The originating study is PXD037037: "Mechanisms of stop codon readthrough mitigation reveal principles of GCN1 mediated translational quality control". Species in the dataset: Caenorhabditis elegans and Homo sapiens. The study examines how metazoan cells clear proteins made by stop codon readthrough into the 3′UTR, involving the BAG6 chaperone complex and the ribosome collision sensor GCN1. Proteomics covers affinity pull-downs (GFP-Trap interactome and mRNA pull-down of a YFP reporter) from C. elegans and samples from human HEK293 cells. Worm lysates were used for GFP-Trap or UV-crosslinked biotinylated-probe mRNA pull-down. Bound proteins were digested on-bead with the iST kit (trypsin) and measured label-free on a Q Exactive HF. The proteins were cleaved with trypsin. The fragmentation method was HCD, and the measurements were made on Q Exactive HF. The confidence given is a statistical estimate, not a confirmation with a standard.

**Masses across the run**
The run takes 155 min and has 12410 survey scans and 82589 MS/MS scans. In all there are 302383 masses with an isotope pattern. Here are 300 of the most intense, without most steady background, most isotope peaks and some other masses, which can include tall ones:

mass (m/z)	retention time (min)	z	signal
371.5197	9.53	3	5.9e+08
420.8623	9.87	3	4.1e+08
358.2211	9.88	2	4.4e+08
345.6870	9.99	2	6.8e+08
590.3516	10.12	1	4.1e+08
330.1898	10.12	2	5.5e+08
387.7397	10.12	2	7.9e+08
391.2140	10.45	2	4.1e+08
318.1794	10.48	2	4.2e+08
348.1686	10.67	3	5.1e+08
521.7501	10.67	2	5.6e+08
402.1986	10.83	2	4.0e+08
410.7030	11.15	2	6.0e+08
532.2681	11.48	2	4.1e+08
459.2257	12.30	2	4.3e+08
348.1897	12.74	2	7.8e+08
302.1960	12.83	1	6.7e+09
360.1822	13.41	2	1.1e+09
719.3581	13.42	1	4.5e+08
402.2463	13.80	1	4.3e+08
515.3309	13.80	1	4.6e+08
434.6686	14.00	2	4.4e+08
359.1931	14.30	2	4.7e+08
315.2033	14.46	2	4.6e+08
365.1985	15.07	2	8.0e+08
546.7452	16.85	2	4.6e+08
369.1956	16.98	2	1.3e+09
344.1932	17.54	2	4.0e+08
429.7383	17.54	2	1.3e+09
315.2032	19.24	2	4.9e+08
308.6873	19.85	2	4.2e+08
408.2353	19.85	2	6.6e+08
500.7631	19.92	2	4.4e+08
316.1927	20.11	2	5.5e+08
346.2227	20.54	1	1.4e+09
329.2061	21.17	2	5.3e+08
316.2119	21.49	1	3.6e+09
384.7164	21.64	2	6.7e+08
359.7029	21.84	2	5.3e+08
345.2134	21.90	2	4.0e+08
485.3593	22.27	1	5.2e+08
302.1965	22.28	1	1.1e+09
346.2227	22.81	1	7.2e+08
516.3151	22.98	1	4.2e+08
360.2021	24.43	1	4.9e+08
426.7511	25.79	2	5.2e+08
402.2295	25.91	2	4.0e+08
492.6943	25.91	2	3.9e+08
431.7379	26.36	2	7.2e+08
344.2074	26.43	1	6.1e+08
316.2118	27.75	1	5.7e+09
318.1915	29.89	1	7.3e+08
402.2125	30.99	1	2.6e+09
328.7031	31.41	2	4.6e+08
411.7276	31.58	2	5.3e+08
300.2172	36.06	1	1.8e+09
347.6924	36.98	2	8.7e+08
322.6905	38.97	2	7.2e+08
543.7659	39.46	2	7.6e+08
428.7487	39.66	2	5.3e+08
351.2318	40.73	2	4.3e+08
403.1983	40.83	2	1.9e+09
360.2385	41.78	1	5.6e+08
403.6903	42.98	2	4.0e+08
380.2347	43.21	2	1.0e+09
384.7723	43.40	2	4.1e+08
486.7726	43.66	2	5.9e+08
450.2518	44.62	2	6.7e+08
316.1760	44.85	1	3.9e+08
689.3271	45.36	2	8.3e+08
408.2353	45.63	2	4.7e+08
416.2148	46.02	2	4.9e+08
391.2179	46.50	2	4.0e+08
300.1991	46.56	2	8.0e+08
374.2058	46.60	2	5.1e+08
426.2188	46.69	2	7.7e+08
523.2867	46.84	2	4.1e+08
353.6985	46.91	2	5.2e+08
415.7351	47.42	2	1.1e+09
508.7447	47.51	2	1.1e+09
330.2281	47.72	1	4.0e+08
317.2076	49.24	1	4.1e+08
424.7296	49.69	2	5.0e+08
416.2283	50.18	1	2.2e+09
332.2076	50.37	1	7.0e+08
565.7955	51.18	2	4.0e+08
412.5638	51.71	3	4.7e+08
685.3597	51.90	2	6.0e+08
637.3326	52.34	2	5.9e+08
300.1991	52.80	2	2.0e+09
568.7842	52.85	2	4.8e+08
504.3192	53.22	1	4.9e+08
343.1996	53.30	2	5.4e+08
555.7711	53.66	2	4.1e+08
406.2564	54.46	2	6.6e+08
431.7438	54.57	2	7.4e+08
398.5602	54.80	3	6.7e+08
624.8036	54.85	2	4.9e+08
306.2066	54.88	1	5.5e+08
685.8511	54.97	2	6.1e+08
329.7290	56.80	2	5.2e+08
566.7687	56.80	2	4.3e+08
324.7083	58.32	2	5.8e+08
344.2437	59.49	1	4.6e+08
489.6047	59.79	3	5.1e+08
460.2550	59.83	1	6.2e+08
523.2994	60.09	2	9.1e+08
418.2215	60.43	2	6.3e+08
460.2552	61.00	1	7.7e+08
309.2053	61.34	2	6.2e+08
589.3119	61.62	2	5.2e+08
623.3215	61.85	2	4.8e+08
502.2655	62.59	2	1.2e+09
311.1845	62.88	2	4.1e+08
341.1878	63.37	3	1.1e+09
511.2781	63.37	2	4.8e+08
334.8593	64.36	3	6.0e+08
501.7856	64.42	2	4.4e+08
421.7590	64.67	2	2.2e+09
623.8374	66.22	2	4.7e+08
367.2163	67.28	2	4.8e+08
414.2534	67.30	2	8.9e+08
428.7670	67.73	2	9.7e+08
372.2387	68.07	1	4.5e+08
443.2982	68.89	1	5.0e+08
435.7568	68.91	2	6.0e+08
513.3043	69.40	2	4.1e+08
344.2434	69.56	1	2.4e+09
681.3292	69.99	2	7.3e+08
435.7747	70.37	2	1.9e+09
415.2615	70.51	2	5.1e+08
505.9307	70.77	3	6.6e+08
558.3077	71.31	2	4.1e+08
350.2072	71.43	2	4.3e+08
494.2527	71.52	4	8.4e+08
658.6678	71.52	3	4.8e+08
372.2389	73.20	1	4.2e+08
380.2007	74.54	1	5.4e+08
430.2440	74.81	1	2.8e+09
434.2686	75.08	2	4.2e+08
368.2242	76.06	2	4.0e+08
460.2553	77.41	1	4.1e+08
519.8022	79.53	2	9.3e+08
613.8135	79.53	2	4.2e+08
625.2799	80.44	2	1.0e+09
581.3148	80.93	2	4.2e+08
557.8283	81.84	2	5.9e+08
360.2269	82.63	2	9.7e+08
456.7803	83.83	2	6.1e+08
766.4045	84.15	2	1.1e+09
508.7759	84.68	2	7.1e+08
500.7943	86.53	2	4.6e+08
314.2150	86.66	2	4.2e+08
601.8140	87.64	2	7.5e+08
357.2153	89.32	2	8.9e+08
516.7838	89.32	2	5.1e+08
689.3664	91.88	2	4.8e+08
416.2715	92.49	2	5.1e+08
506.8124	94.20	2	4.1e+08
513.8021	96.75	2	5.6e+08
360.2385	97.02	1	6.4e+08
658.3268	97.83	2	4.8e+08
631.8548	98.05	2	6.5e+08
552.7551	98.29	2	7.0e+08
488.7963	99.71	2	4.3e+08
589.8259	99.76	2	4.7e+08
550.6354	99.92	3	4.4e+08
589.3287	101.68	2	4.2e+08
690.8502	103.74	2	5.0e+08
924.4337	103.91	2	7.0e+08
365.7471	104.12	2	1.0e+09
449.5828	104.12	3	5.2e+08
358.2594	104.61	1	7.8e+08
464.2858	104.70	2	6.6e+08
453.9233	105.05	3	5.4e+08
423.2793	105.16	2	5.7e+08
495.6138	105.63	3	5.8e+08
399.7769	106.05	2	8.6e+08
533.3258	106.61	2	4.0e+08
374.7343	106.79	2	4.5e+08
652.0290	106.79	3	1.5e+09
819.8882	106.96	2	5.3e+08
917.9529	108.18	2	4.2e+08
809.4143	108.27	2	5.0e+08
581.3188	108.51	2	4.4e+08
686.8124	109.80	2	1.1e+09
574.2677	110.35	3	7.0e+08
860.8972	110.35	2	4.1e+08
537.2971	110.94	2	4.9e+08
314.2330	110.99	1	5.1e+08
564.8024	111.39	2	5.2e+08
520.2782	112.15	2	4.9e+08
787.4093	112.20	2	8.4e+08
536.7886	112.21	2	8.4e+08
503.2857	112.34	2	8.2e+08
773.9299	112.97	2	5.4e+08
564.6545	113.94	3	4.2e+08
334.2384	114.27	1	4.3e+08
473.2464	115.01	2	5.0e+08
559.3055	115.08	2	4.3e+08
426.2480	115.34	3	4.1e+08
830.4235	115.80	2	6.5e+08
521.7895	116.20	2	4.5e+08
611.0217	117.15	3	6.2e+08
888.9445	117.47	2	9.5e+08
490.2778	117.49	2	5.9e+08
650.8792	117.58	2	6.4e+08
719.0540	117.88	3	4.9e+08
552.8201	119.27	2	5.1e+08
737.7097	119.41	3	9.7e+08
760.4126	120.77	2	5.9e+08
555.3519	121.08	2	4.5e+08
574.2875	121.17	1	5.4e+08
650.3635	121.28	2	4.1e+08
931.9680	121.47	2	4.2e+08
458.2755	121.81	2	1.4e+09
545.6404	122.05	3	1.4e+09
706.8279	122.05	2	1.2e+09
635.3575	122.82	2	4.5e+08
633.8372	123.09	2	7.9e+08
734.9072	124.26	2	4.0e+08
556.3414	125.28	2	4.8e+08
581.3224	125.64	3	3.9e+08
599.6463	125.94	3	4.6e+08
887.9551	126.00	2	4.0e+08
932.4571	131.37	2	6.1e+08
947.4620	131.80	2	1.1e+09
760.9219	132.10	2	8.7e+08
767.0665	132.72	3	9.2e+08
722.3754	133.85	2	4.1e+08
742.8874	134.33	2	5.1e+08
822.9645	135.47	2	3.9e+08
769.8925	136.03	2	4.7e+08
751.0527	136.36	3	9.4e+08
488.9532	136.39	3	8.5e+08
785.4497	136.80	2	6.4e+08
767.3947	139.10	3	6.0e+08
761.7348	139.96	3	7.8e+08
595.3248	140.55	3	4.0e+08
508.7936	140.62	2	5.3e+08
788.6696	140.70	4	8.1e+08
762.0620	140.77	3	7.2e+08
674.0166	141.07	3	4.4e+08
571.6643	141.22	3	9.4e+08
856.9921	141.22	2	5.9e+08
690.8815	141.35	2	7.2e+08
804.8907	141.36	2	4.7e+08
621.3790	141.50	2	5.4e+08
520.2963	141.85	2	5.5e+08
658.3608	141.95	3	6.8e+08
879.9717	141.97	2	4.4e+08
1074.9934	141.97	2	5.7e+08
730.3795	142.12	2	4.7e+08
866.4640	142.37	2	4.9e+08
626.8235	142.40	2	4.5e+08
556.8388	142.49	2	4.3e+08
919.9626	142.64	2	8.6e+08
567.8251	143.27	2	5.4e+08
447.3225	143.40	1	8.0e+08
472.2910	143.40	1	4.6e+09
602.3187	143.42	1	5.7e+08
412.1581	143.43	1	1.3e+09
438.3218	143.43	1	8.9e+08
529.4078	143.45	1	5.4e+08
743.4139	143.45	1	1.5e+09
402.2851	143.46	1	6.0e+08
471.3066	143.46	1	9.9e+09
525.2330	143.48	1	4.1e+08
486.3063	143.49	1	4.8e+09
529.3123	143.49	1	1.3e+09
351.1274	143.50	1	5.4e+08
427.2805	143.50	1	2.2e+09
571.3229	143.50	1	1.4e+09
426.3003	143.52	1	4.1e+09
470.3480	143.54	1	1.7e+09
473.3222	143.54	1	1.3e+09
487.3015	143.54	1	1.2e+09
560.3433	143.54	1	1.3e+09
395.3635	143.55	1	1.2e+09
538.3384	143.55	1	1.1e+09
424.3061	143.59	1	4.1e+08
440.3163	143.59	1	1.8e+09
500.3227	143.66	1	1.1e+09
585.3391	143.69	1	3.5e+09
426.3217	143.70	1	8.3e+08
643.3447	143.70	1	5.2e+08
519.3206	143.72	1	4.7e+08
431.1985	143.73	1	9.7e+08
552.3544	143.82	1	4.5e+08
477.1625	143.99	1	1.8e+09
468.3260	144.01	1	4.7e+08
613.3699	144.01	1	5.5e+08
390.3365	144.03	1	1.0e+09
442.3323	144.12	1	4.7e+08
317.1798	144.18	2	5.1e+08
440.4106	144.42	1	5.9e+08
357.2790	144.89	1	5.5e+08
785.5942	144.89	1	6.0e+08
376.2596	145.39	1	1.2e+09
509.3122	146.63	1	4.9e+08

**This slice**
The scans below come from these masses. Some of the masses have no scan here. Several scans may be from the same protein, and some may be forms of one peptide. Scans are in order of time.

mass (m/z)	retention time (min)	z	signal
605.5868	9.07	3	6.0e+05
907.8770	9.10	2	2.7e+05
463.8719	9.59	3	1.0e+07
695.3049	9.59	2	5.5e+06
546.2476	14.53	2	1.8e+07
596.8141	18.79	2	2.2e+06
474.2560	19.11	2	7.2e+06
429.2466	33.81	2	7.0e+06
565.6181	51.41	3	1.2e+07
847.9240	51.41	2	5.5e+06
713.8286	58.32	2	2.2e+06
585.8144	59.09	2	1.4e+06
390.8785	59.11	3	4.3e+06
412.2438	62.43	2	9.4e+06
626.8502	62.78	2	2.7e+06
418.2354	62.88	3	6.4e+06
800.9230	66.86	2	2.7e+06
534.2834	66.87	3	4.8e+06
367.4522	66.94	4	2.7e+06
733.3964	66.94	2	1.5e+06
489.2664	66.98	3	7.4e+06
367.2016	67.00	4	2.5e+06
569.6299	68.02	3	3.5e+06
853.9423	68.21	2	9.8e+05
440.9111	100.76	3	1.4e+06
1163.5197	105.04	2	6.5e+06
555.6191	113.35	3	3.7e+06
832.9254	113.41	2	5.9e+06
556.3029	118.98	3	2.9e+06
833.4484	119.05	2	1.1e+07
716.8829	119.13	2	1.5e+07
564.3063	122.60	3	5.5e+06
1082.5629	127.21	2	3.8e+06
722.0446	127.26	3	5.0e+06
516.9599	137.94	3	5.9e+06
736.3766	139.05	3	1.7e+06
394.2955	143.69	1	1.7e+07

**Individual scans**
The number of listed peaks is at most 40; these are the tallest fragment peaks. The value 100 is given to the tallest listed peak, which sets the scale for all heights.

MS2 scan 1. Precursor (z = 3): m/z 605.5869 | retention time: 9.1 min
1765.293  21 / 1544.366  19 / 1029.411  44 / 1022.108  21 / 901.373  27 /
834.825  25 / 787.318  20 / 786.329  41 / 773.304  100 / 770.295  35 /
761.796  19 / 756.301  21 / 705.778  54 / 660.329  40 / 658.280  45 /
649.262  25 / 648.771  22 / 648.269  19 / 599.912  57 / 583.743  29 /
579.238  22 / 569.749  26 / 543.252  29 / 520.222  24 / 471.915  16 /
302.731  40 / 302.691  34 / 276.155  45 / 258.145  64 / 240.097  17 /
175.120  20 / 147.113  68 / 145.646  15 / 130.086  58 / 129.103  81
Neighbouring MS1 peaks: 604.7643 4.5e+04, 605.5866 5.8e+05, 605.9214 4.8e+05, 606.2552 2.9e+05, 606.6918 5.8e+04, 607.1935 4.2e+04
Suggested sequence: REEQDDQQHEDEEK - 99%
From: ENhancer of Uncoordination (enu-3.2, Q18507)
Assigned peaks: 147.11 y1, 276.16 y2, 520.22 y4, 649.26 y5, 786.33 y6, 579.24 y9^2, 543.25 b4, 658.28 b5, 773.30 b6, 901.37 b7, 1029.41 b8, 583.74 b9^2, 648.27 b10^2, 705.78 b11^2, 770.30 b12^2, 834.83 b13^2, 129.10 y1-H2O, 130.09 y1-NH3, 258.15 y2-H2O, 756.30 y12-H2O^2, 761.80 b12-NH3^2, 599.91 precursor-NH3^3, 648.77 b10^2 M+1

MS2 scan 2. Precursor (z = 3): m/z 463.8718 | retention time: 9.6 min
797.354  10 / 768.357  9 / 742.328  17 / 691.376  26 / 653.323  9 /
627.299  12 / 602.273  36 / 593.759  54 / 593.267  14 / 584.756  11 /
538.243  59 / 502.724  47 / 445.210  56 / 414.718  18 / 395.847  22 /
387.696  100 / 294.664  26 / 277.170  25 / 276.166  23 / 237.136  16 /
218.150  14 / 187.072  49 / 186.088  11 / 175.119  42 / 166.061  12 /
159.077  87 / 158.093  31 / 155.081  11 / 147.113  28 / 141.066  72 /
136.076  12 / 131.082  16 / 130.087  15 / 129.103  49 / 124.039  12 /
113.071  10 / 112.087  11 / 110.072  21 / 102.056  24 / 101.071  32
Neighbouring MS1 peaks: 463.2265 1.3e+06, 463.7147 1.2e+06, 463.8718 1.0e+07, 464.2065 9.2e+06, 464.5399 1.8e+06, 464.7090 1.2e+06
Suggested sequence: GEQADDGEQRER - 99%
From: Mitochondrial proton/calcium exchanger protein (letm-1, Q9XVM0)
Assigned peaks: 175.12 y1, 294.66 y4^2, 387.70 y6^2, 445.21 y7^2, 502.72 y8^2, 538.24 y9^2, 602.27 y10^2, 187.07 b2, 158.09 y1-NH3, 593.27 y10-H2O^2, 593.76 y10-NH3^2, 159.08 a2, 101.07 imm. Q, 102.06 imm. E, 112.09 imm. R-NH3

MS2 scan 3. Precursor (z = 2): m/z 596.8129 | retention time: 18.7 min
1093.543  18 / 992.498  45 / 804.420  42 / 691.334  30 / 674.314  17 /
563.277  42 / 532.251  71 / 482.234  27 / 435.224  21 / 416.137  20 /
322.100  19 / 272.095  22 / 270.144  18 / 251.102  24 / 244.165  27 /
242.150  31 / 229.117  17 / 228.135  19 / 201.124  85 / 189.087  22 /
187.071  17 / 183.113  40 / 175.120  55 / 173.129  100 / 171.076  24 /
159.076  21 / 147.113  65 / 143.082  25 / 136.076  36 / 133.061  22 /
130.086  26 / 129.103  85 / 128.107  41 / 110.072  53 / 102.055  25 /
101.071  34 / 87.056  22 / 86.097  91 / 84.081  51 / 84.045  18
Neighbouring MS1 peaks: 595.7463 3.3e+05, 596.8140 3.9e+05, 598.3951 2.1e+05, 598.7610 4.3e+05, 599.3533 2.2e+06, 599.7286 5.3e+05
Suggested sequence: VTSTLQQNSSK - 99%
From: Mitochondrial proton/calcium exchanger protein (letm-1, Q9XVM0)
Assigned peaks: 147.11 y1, 435.22 y4, 563.28 y5, 691.33 y6, 804.42 y7, 992.50 y9, 1093.54 y10, 201.12 b2, 129.10 y1-H2O, 130.09 y1-NH3, 674.31 y6-NH3, 183.11 b2-H2O, 270.14 b3-H2O, 173.13 a2, 171.08 internal TS-H2O, 189.09 internal TS, 242.15 internal LQ, 84.05 imm. Q-NH3, 84.08 imm. K-NH3, 86.10 imm. L/I, 87.06 imm. N, 101.07 imm. Q

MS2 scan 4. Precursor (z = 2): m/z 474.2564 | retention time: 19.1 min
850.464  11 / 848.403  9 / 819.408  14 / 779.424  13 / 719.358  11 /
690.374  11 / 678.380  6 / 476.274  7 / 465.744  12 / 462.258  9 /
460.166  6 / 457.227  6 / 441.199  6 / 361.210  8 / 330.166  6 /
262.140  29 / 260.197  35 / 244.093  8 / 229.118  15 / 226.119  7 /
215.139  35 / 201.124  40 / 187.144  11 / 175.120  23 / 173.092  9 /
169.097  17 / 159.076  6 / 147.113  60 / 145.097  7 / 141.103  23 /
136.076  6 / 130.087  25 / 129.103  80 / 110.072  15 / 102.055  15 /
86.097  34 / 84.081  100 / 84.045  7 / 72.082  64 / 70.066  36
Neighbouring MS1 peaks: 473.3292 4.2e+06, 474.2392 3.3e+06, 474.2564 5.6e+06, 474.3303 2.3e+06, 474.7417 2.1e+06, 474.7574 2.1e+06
Suggested sequence: KEDITVDK - 99%
From: Mitochondrial proton/calcium exchanger protein (letm-1, Q9XVM0)
Assigned peaks: 147.11 y1, 262.14 y2, 361.21 y3, 462.26 y4, 690.37 y6, 819.41 y7, 129.10 y1-H2O, 130.09 y1-NH3, 465.74 precursor-NH3^2, 330.17 internal DIT, 72.08 imm. V, 84.05 imm. E-H2O, 84.08 imm. K-NH3, 86.10 imm. L/I, 102.06 imm. E

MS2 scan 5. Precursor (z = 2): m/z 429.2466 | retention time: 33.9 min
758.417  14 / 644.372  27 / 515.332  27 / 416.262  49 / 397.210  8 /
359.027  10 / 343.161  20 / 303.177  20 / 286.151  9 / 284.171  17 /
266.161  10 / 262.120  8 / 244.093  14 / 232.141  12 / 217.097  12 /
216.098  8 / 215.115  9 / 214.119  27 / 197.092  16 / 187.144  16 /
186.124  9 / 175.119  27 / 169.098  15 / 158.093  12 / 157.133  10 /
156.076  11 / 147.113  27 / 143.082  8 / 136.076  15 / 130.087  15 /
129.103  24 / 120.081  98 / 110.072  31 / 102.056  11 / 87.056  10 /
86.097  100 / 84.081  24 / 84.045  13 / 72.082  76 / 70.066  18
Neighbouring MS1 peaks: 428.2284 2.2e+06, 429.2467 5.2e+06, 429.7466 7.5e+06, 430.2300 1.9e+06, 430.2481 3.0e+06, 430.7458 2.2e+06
Suggested sequence: VNEVIAGR - 99%
From: Aurora kinase (air-1, G5EDL3)
Assigned peaks: 175.12 y1, 232.14 y2, 303.18 y3, 416.26 y4, 515.33 y5, 644.37 y6, 758.42 y7, 214.12 b2, 343.16 b3, 158.09 y1-NH3, 215.12 y2-NH3, 286.15 y3-NH3, 197.09 b2-NH3, 186.12 a2, 216.10 internal NE-CO, 244.09 internal NE, 72.08 imm. V, 84.05 imm. E-H2O, 86.10 imm. L/I, 87.06 imm. N, 102.06 imm. E

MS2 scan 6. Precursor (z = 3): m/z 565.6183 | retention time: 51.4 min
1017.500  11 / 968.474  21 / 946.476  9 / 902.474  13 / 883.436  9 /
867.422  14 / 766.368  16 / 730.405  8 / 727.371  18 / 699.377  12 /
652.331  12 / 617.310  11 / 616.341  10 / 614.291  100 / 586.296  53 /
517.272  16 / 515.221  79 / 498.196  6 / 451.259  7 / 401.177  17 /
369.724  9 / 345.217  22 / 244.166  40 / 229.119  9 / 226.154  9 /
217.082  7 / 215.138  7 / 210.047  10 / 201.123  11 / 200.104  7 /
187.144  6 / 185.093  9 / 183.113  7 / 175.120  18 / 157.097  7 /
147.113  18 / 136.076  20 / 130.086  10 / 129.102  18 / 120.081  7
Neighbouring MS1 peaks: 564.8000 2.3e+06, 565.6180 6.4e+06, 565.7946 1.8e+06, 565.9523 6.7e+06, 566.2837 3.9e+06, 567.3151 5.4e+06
Suggested sequence: REDNVITTNSGYTPK - 99%
From: DOMON domain-containing protein Y73F4A.1 (Y73F4A.1, Q9XWC2)
Assigned peaks: 147.11 y1, 244.17 y2, 345.22 y3, 652.33 y6, 766.37 y7, 867.42 y8, 968.47 y9, 401.18 b3, 515.22 b4, 614.29 b5, 727.37 b6, 129.10 y1-H2O, 130.09 y1-NH3, 226.15 y2-H2O, 498.20 b4-NH3, 586.30 a5, 699.38 a6, 187.14 internal IT-CO, 215.14 internal IT, 136.08 imm. Y
Apparently also in the isolation window: IDGTQVGDVAR, charge 2, m/z 565.79; its peaks: 175.12 y1, 229.12 b2, 517.27 y5, 616.34 y6, 902.47 y9, 1017.50 y10

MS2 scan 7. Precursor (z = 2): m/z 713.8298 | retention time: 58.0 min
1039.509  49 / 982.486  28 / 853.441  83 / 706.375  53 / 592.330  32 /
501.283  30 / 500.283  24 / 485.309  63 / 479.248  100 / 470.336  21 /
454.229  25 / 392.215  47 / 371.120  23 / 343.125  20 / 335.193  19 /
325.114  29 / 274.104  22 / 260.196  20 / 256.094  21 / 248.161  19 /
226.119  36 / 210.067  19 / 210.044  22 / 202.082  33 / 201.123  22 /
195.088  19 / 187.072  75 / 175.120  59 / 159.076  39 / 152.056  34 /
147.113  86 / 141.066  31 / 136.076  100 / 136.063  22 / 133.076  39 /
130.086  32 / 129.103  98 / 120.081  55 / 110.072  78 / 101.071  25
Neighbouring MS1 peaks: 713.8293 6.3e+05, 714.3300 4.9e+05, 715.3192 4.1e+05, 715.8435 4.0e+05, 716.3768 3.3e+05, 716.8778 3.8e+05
Suggested sequence: ADSNGEFNLSGSTK - 99%
From: Transthyretin-like protein 3 (ttr-3, P34499)
Assigned peaks: 147.11 y1, 248.16 y2, 335.19 y3, 392.22 y4, 479.25 y5, 592.33 y6, 706.38 y7, 853.44 y8, 982.49 y9, 1039.51 y10, 187.07 b2, 274.10 b3, 129.10 y1-H2O, 130.09 y1-NH3, 256.09 b3-H2O, 371.12 b4-NH3, 159.08 a2, 201.12 internal LS, 202.08 internal SN, 120.08 imm. F

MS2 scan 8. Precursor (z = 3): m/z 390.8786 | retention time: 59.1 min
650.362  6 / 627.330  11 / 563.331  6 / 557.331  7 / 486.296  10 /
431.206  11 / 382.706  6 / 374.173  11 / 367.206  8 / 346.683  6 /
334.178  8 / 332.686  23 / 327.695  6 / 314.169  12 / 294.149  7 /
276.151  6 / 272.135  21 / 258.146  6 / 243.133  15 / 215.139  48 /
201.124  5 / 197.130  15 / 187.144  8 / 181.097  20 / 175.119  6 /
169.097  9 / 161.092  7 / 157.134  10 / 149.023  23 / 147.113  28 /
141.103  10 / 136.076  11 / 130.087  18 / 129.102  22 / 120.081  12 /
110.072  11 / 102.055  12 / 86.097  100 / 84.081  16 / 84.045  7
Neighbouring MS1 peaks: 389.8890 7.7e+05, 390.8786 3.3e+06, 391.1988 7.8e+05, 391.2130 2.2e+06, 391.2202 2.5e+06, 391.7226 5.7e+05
Suggested sequence: LELTSPVHM(ox)K - 99%
From: ENhancer of Uncoordination (enu-3.2, Q18507)
Assigned peaks: 147.11 y1, 294.15 y2, 431.21 y3, 627.33 y5, 314.17 y5^2, 243.13 b2, 129.10 y1-H2O, 130.09 y1-NH3, 367.21 y3-CH4SO, 563.33 y5-CH4SO, 650.36 y6-CH4SO, 215.14 a2, 197.13 internal PV, 84.05 imm. E-H2O, 84.08 imm. K-NH3, 86.10 imm. L/I, 102.06 imm. E, 110.07 imm. H

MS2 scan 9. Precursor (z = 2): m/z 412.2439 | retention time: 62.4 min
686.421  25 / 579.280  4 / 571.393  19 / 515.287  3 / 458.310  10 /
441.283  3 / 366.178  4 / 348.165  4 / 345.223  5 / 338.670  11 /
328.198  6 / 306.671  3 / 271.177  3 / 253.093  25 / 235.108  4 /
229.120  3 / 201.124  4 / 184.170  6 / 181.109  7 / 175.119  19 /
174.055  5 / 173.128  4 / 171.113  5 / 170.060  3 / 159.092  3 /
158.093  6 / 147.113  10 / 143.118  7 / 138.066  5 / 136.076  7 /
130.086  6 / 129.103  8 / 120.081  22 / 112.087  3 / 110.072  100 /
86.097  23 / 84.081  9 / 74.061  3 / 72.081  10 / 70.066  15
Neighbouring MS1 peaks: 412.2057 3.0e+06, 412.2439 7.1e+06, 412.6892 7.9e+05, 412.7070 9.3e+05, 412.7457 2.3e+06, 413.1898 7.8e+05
Suggested sequence: HDILGLR - 99%
From: Mitochondrial proton/calcium exchanger protein (letm-1, Q9XVM0)
Assigned peaks: 175.12 y1, 345.22 y3, 458.31 y4, 571.39 y5, 686.42 y6, 253.09 b2, 366.18 b3, 158.09 y1-NH3, 271.18 y2-NH3, 328.20 y3-NH3, 441.28 y4-NH3, 348.17 b3-H2O, 143.12 internal LG-CO, 171.11 internal LG, 201.12 internal DI-CO, 229.12 internal DI, 86.10 imm. L/I, 110.07 imm. H, 112.09 imm. R-NH3

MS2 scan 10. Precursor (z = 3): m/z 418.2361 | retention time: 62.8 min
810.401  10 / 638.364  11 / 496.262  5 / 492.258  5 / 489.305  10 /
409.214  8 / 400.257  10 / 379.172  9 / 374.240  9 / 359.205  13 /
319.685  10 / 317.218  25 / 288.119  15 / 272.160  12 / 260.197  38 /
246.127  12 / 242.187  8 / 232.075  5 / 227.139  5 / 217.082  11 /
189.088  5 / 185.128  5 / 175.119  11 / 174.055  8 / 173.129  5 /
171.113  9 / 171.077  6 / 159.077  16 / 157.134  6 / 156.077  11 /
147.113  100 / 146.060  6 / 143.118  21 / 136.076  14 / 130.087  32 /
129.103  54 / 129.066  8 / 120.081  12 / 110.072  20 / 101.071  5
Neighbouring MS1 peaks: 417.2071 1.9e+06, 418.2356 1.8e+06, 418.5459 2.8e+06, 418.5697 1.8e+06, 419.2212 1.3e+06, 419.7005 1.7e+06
Suggested sequence: TDALLTPGSHIK - 90%
From: ENhancer of Uncoordination (enu-3.2, Q18507)
Assigned peaks: 147.11 y1, 260.20 y2, 638.36 y6, 319.69 y6^2, 217.08 b2, 288.12 b3, 129.10 y1-H2O, 130.09 y1-NH3, 242.19 y2-H2O, 189.09 a2, 157.13 internal AL-CO, 185.13 internal AL, 379.17 internal PGSH, 492.26 internal PGSHI, 110.07 imm. H

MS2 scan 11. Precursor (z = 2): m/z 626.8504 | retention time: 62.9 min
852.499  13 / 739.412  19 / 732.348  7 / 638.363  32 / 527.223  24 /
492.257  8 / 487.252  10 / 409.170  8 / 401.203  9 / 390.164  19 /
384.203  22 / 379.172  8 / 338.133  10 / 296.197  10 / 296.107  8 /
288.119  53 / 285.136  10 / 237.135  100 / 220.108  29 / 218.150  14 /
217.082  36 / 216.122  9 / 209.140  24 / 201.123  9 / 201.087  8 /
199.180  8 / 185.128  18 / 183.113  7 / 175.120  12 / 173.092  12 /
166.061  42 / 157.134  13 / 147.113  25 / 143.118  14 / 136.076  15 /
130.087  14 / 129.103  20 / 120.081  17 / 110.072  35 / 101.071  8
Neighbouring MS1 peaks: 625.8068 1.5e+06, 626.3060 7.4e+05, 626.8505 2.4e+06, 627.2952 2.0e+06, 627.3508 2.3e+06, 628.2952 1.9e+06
The same neutral mass as scan 10, at another charge and at about the same time. The peaks in common include scan 10's b2, b3, y1 and y6.
Suggested sequence: TDALLTPGSHIK - 99%
From: ENhancer of Uncoordination (enu-3.2, Q18507)
Assigned peaks: 147.11 y1, 638.36 y6, 739.41 y7, 852.50 y8, 217.08 b2, 288.12 b3, 401.20 b4, 129.10 y1-H2O, 130.09 y1-NH3, 379.17 internal PGSH, 492.26 internal PGSHI, 110.07 imm. H

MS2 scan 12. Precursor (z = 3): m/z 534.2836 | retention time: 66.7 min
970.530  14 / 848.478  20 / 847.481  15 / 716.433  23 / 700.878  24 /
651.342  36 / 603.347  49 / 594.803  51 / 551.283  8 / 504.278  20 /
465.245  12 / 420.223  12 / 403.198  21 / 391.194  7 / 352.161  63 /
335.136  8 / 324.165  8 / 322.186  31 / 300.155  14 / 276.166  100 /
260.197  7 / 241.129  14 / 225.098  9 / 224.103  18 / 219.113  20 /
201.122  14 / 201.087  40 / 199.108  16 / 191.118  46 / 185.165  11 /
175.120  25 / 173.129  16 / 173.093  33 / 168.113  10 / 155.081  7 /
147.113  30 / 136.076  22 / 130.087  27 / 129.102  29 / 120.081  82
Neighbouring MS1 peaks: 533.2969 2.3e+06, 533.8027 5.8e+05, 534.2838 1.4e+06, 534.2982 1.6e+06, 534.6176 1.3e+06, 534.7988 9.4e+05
Suggested sequence: AEVISLTEDSRPQR - 90%
From: Aurora kinase (air-1, G5EDL3)
Assigned peaks: 175.12 y1, 322.19 y5^2, 551.28 y9^2, 594.80 y10^2, 651.34 y11^2, 700.88 y12^2, 201.09 b2, 300.16 b3, 173.09 a2

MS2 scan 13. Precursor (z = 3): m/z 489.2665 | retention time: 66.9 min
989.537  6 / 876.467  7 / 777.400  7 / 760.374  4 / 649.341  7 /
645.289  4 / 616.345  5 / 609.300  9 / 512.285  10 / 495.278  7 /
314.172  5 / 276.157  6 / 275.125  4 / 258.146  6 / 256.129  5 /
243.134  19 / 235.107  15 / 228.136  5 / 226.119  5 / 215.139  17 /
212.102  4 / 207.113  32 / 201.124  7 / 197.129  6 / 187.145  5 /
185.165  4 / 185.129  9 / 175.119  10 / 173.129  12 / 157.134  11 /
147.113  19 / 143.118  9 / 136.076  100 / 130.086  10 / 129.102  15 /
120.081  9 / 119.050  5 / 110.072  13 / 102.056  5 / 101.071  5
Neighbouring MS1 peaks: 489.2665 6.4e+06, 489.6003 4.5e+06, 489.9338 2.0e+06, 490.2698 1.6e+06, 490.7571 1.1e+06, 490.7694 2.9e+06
Suggested sequence: YALELVQHHVEK - 99%
From: ENhancer of Uncoordination (enu-3.2, Q18507)
Assigned peaks: 147.11 y1, 276.16 y2, 512.29 y4, 649.34 y5, 777.40 y6, 876.47 y7, 495.28 y8^2, 616.35 y10^2, 235.11 b2, 129.10 y1-H2O, 130.09 y1-NH3, 258.15 y2-H2O, 760.37 y6-NH3, 207.11 a2, 157.13 internal AL-CO, 185.13 internal AL, 215.14 internal LE-CO, 228.14 internal VQ, 243.13 internal LE, 275.13 internal HH, 314.17 internal ALE, 101.07 imm. Q, 102.06 imm. E, 110.07 imm. H, 136.08 imm. Y

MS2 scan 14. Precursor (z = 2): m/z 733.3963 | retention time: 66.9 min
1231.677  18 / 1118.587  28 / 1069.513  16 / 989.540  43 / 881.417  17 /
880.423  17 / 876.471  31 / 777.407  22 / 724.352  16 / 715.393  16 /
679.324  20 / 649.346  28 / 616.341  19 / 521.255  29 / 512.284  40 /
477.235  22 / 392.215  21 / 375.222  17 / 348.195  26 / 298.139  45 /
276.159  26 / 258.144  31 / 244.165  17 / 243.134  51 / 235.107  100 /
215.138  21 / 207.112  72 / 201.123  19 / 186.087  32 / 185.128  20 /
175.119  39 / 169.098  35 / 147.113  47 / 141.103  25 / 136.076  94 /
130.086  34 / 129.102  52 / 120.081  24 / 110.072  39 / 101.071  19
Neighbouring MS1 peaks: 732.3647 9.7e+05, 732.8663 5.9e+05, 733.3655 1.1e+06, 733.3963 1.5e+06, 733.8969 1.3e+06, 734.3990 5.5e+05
The same neutral mass as scan 13, in a different charge state and at about the same time. The peaks in common include that scan's b2, y1, y2, y4, y5, y6, y7 and y10^2.
Suggested sequence: YALELVQHHVEK - 99%
From: ENhancer of Uncoordination (enu-3.2, Q18507)
Assigned peaks: 147.11 y1, 276.16 y2, 375.22 y3, 512.28 y4, 649.35 y5, 777.41 y6, 876.47 y7, 989.54 y8, 1118.59 y9, 1231.68 y10, 616.34 y10^2, 235.11 b2, 348.20 b3, 477.24 b4, 129.10 y1-H2O, 130.09 y1-NH3, 258.14 y2-H2O, 207.11 a2, 185.13 internal AL, 215.14 internal LE-CO, 243.13 internal LE, 101.07 imm. Q, 110.07 imm. H, 136.08 imm. Y

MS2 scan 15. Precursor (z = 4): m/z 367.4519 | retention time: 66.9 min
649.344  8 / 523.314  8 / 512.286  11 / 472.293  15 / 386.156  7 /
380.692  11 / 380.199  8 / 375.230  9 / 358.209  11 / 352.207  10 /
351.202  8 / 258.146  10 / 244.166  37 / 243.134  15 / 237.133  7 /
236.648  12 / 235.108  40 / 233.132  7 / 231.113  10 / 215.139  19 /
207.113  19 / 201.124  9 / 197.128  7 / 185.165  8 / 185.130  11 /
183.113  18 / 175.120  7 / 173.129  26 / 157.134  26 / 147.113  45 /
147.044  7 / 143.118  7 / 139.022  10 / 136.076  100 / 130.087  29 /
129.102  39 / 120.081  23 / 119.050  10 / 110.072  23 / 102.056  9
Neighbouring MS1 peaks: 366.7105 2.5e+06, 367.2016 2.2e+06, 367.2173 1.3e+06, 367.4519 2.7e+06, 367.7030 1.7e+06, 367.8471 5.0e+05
Suggested sequence: YALELVQHHVEK at M+1 - 90%
From: ENhancer of Uncoordination (enu-3.2, Q18507)
Assigned peaks: 147.11 y1, 375.23 y3, 512.29 y4, 649.34 y5, 235.11 b2, 129.10 y1-H2O, 130.09 y1-NH3, 258.15 y2-H2O, 380.20 y6-H2O^2, 380.69 y6-NH3^2, 207.11 a2, 157.13 internal AL-CO, 185.13 internal AL, 215.14 internal LE-CO, 237.13 internal HV, 243.13 internal LE, 102.06 imm. E, 110.07 imm. H, 136.08 imm. Y

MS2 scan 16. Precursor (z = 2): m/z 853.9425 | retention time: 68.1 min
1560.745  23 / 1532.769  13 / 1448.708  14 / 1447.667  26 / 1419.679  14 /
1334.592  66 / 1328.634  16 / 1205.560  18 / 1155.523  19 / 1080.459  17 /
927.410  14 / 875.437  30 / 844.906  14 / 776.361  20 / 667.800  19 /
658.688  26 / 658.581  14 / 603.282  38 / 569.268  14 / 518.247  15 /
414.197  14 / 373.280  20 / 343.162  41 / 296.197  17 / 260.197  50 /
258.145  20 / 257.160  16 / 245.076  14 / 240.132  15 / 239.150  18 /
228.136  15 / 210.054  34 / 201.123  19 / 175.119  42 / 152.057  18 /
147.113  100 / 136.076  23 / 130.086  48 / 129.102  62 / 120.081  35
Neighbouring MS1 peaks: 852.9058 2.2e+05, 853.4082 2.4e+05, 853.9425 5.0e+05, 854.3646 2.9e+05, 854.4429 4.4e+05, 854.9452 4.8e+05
Suggested sequence: VRNEGGYVSNEELLK - 90%
From: Mitochondrial proton/calcium exchanger protein (letm-1, Q9XVM0)
Assigned peaks: 147.11 y1, 260.20 y2, 373.28 y3, 776.36 b7, 875.44 b8, 1205.56 b11, 603.28 b11^2, 1334.59 b12, 667.80 b12^2, 1447.67 b13, 1560.75 b14, 129.10 y1-H2O, 130.09 y1-NH3, 239.15 b2-NH3, 1419.68 a13, 1532.77 a14, 136.08 imm. Y

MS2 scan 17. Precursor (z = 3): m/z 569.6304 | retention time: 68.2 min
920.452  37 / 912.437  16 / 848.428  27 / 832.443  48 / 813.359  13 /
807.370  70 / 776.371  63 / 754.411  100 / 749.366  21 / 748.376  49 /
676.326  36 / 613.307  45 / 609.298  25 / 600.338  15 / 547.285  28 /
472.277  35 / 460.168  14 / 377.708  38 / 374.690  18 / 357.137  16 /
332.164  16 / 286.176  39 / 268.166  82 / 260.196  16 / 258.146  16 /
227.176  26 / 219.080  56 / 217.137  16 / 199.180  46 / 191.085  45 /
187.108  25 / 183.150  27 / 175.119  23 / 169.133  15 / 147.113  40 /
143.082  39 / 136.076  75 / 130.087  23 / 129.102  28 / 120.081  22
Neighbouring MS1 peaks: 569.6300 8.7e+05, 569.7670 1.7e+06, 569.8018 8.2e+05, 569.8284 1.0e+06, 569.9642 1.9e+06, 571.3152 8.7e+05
The same neutral mass as scan 16, at another charge and at about the same time. Recurring here: scan 16's b7, y1 and y2.
Suggested sequence: VRNEGGYVSNEELLK - 90%
From: Mitochondrial proton/calcium exchanger protein (letm-1, Q9XVM0)
Assigned peaks: 147.11 y1, 260.20 y2, 832.44 y7, 613.31 b6, 776.37 b7, 129.10 y1-H2O, 130.09 y1-NH3, 120.08 b2-NH3^2, 748.38 a7, 460.17 internal SNEE, 136.08 imm. Y

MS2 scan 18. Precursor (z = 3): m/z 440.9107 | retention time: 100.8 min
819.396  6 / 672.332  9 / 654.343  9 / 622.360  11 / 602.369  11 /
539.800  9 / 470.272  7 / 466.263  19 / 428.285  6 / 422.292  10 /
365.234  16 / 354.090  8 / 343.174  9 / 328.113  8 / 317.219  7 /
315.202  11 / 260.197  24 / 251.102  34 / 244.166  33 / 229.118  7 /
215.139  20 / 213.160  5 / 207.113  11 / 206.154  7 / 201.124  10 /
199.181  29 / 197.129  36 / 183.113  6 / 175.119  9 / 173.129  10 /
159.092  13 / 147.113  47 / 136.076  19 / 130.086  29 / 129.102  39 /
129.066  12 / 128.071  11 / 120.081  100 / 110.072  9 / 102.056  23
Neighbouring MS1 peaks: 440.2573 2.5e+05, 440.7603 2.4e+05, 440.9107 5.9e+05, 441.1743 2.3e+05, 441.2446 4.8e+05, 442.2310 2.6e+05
Suggested sequence: EIFSDARLELK - 99%
From: ENhancer of Uncoordination (enu-3.2, Q18507)
Assigned peaks: 147.11 y1, 260.20 y2, 365.23 y6^2, 466.26 y8^2, 539.80 y9^2, 819.40 b7, 129.10 y1-H2O, 130.09 y1-NH3, 102.06 a1, 215.14 a2, 343.17 internal DAR, 470.27 internal ARLE, 120.08 imm. F

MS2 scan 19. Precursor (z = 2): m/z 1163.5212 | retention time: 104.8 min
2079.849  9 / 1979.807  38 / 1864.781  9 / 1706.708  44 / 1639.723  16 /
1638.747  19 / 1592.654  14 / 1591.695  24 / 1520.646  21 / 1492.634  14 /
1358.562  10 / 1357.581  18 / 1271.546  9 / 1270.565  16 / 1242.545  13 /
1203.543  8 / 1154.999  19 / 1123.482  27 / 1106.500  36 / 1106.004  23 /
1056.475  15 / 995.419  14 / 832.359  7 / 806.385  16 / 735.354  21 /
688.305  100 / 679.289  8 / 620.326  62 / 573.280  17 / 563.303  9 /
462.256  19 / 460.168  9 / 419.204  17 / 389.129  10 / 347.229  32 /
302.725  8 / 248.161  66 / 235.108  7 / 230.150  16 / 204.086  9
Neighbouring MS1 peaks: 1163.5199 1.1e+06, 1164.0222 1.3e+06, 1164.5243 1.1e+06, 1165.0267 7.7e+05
Suggested sequence: not identified

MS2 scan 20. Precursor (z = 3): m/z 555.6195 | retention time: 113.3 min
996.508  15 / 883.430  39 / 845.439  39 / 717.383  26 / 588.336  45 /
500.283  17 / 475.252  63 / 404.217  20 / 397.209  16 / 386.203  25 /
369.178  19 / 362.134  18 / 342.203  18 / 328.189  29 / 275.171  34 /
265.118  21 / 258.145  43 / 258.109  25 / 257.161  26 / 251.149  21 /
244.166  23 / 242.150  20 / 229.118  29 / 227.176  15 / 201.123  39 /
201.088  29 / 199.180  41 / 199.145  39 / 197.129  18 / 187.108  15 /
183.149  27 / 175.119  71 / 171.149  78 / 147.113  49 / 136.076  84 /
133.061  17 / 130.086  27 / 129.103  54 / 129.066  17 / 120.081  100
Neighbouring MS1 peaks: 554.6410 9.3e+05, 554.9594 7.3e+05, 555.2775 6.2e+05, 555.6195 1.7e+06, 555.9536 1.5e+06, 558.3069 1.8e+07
Suggested sequence: VVEYSELGAELAEQK - 99%
From: Probable UDP-N-acetylglucosamine pyrophosphorylase (C36A4.4, Q18493)
Assigned peaks: 147.11 y1, 275.17 y2, 404.22 y3, 475.25 y4, 588.34 y5, 717.38 y6, 845.44 y8, 199.15 b2, 328.19 b3, 129.10 y1-H2O, 130.09 y1-NH3, 257.16 y2-H2O, 258.15 y2-NH3, 386.20 y3-H2O, 171.15 a2, 129.07 internal GA, 201.09 internal AE, 201.12 internal VE-CO, 229.12 internal VE, 242.15 internal LGA, 258.11 internal EQ, 136.08 imm. Y

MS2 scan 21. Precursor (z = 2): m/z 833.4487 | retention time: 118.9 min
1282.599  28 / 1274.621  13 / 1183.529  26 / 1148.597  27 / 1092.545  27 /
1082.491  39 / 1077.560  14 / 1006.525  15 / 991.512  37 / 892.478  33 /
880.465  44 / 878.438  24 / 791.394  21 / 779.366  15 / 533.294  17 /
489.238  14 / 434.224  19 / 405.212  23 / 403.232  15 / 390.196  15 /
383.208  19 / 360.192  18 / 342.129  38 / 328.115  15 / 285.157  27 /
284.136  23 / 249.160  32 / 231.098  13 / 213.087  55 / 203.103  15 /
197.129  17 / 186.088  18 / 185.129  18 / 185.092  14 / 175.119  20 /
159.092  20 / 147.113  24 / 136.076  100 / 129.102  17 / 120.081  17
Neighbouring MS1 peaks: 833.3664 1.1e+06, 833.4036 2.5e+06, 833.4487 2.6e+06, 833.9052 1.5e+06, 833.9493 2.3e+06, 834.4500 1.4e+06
Suggested sequence: LAYGIAANPYVVAESK - 99%
From: ENhancer of Uncoordination (enu-3.2, Q18507)
Assigned peaks: 147.11 y1, 434.22 y4, 533.29 y5, 892.48 y8, 1006.53 y9, 1077.56 y10, 1148.60 y11, 185.13 b2, 405.21 b4, 129.10 y1-H2O, 360.19 internal PYV, 136.08 imm. Y
Apparently also in the isolation window: LYDPDAPIDYINEK, charge 2, m/z 833.41; its peaks: 390.20 y3, 489.24 b4, 991.51 y8, 1274.62 y11

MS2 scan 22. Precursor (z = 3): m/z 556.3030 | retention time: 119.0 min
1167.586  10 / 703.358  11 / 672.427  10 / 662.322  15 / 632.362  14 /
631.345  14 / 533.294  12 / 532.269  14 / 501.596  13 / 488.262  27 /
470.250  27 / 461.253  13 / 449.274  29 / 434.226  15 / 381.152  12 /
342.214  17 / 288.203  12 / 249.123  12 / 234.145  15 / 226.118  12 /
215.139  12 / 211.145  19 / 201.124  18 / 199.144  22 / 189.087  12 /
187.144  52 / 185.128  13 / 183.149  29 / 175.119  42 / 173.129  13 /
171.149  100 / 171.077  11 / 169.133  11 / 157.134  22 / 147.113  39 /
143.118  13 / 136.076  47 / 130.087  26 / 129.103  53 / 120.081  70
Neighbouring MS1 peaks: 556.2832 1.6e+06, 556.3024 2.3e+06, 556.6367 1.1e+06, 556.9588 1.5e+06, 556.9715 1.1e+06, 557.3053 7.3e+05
Suggested sequence: LAYGIAANPYVVAESK at M+1 - 90%
From: ENhancer of Uncoordination (enu-3.2, Q18507)
Assigned peaks: 147.11 y1, 234.15 y2, 434.23 y4, 533.29 y5, 632.36 y6, 631.35 y12^2, 185.13 b2, 129.10 y1-H2O, 130.09 y1-NH3, 157.13 a2, 136.08 imm. Y

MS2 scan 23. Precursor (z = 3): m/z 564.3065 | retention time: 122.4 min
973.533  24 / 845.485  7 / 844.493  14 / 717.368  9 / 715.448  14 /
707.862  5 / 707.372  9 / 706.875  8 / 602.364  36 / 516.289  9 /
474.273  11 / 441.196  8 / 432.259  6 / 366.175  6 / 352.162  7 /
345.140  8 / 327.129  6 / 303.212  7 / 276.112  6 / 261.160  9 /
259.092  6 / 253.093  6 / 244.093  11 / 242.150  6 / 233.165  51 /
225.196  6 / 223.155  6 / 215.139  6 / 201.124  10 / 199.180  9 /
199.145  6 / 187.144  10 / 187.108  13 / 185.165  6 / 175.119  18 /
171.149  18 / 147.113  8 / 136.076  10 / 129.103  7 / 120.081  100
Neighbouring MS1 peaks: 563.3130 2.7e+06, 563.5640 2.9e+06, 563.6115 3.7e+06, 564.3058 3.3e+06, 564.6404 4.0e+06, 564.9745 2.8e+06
Suggested sequence: FLQDTIEEIGLERK - 99%
From: Mitochondrial proton/calcium exchanger protein (letm-1, Q9XVM0)
Assigned peaks: 147.11 y1, 303.21 y2, 432.26 y3, 602.36 y5, 715.45 y6, 844.49 y7, 973.53 y8, 261.16 b2, 129.10 y1-H2O, 706.88 y12-H2O^2, 707.37 y12-NH3^2, 233.17 a2, 187.14 internal TI-CO, 215.14 internal TI, 242.15 internal LQ, 244.09 internal QD, 259.09 internal EE, 327.13 internal QDT-H2O, 345.14 internal QDT, 120.08 imm. F

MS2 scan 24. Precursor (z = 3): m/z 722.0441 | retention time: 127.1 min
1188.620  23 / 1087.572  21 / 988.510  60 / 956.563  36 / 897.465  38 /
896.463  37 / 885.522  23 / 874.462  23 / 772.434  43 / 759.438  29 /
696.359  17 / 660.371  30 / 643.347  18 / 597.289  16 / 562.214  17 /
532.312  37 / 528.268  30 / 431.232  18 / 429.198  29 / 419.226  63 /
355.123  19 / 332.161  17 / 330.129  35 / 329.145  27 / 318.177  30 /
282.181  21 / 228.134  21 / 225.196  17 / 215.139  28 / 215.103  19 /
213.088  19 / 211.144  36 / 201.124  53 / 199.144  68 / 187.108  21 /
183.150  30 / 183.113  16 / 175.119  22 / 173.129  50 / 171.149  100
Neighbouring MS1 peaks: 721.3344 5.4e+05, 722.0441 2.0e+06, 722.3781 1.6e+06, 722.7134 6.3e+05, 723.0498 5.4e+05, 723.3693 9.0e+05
Suggested sequence: VVVDDVSYVTVNDVQITGNK - 99%
From: DOMON domain-containing protein Y73F4A.1 (Y73F4A.1, Q9XWC2)
Assigned peaks: 318.18 y3, 419.23 y4, 532.31 y5, 660.37 y6, 759.44 y7, 874.46 y8, 988.51 y9, 1087.57 y10, 1188.62 y11, 199.14 b2, 528.27 b5, 643.35 y6-NH3, 696.36 b7-H2O, 171.15 a2, 173.13 internal VT-CO, 183.11 internal VT-H2O, 187.11 internal VS, 201.12 internal VT, 215.10 internal VD, 215.14 internal IT, 228.13 internal VQ, 329.15 internal VND, 330.13 internal VDD, 429.20 internal VVDD

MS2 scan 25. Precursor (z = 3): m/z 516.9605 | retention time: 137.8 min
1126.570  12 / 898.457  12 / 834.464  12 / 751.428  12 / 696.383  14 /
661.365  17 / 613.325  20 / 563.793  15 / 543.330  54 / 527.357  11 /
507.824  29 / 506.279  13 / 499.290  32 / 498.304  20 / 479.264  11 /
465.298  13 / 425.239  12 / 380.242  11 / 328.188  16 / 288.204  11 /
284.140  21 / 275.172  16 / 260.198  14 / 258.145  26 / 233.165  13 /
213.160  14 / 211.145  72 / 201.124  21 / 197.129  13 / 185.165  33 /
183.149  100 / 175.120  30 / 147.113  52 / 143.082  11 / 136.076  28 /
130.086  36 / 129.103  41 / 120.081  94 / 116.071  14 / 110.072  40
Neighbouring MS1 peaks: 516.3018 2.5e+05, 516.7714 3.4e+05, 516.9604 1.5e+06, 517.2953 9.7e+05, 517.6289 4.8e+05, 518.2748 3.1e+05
Suggested sequence: LPLVDIM(ox)AHPWIK - 99%
From: Aurora kinase (air-1, G5EDL3)
Assigned peaks: 147.11 y1, 260.20 y2, 543.33 y4, 751.43 y6, 898.46 y7, 506.28 y8^2, 1126.57 y9, 563.79 y9^2, 613.33 y10^2, 479.26 y12^3, 211.15 b2, 129.10 y1-H2O, 130.09 y1-NH3, 834.46 y7-CH4SO, 183.15 a2, 185.17 internal LV-CO, 213.16 internal LV, 284.14 internal PW, 328.19 internal LVD, 425.24 internal PLVD, 110.07 imm. H

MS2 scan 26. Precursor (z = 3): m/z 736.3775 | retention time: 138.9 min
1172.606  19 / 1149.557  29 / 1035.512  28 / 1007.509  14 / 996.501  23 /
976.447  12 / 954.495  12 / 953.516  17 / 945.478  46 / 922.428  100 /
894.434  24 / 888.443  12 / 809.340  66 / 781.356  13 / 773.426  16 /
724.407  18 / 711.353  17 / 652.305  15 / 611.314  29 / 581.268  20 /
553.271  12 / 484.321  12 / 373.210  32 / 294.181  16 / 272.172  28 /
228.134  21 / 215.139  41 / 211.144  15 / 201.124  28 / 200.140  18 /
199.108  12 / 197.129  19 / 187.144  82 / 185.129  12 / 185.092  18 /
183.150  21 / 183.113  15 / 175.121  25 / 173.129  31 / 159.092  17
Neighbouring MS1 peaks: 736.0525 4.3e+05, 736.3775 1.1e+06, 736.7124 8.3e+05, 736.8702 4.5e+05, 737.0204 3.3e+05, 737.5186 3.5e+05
Suggested sequence: DDRTYSALINLGDGTHIAFK - 90%
From: Catechol O-methyltransferase domain-containing protein 1 (comt-3, Q965W3)
Assigned peaks: 294.18 y2, 183.11 y3^2, 773.43 y7, 945.48 y9, 1172.61 y11, 809.34 b7, 922.43 b8, 1035.51 b9, 1149.56 b10, 894.43 a8, 1007.51 a9

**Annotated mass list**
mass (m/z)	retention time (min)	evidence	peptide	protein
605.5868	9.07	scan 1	REEQDDQQHEDEEK	enu-3.2
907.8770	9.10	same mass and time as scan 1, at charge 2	REEQDDQQHEDEEK	enu-3.2
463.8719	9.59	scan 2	GEQADDGEQRER	letm-1
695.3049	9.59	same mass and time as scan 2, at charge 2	GEQADDGEQRER	letm-1
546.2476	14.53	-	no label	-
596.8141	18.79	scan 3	VTSTLQQNSSK	letm-1
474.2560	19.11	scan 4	KEDITVDK	letm-1
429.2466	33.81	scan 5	VNEVIAGR	air-1
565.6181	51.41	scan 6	REDNVITTNSGYTPK	Y73F4A.1
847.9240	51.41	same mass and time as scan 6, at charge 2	REDNVITTNSGYTPK	Y73F4A.1
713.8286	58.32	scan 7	ADSNGEFNLSGSTK	ttr-3
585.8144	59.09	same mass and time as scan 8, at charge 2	LELTSPVHM(ox)K	enu-3.2
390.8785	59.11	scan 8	LELTSPVHM(ox)K	enu-3.2
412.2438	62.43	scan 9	HDILGLR	letm-1
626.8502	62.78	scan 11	TDALLTPGSHIK	enu-3.2
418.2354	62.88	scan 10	TDALLTPGSHIK	enu-3.2
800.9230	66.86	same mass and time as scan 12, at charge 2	AEVISLTEDSRPQR	air-1
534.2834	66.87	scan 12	AEVISLTEDSRPQR	air-1
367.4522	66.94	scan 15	YALELVQHHVEK at M+1	enu-3.2
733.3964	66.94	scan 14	YALELVQHHVEK	enu-3.2
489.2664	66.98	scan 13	YALELVQHHVEK	enu-3.2
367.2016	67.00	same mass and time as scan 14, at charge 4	YALELVQHHVEK	enu-3.2
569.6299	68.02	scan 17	VRNEGGYVSNEELLK	letm-1
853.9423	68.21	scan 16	VRNEGGYVSNEELLK	letm-1
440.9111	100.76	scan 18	EIFSDARLELK	enu-3.2
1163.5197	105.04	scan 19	no label	-
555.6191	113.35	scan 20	VVEYSELGAELAEQK	C36A4.4
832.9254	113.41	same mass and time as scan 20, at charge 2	VVEYSELGAELAEQK	C36A4.4
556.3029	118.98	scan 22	LAYGIAANPYVVAESK at M+1	enu-3.2
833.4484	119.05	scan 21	LAYGIAANPYVVAESK	enu-3.2
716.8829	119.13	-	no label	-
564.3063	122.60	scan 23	FLQDTIEEIGLERK	letm-1
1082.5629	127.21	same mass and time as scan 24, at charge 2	VVVDDVSYVTVNDVQITGNK	Y73F4A.1
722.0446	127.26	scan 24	VVVDDVSYVTVNDVQITGNK	Y73F4A.1
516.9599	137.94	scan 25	LPLVDIM(ox)AHPWIK	air-1
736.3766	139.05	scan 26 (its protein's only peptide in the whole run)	DDRTYSALINLGDGTHIAFK	comt-3 (rests on one peptide)
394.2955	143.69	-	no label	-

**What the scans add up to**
- Scans 1, 8, 10, 11, 13, 14, 15, 18, 21 and 22: 6 peptides of ENhancer of Uncoordination (enu-3.2, Q18507). These scans cover residues 155-168, 174-189, 275-286, 314-334 and 360-371 of its 462 residues.
- Scans 2, 3, 4, 9, 16, 17 and 23: 6 peptides of Mitochondrial proton/calcium exchanger protein (letm-1, Q9XVM0). These scans cover residues 201-214, 233-247, 496-503, 523-529, 621-632 and 758-768 of its 784 residues.
- Scans 5, 12 and 25: 3 peptides of Aurora kinase (air-1, G5EDL3). These scans cover residues 16-29, 141-148 and 285-297 of its 326 residues.
- Scans 6 and 24: 2 peptides of DOMON domain-containing protein Y73F4A.1 (Y73F4A.1, Q9XWC2). These scans cover residues 75-89 and 93-112 of its 182 residues.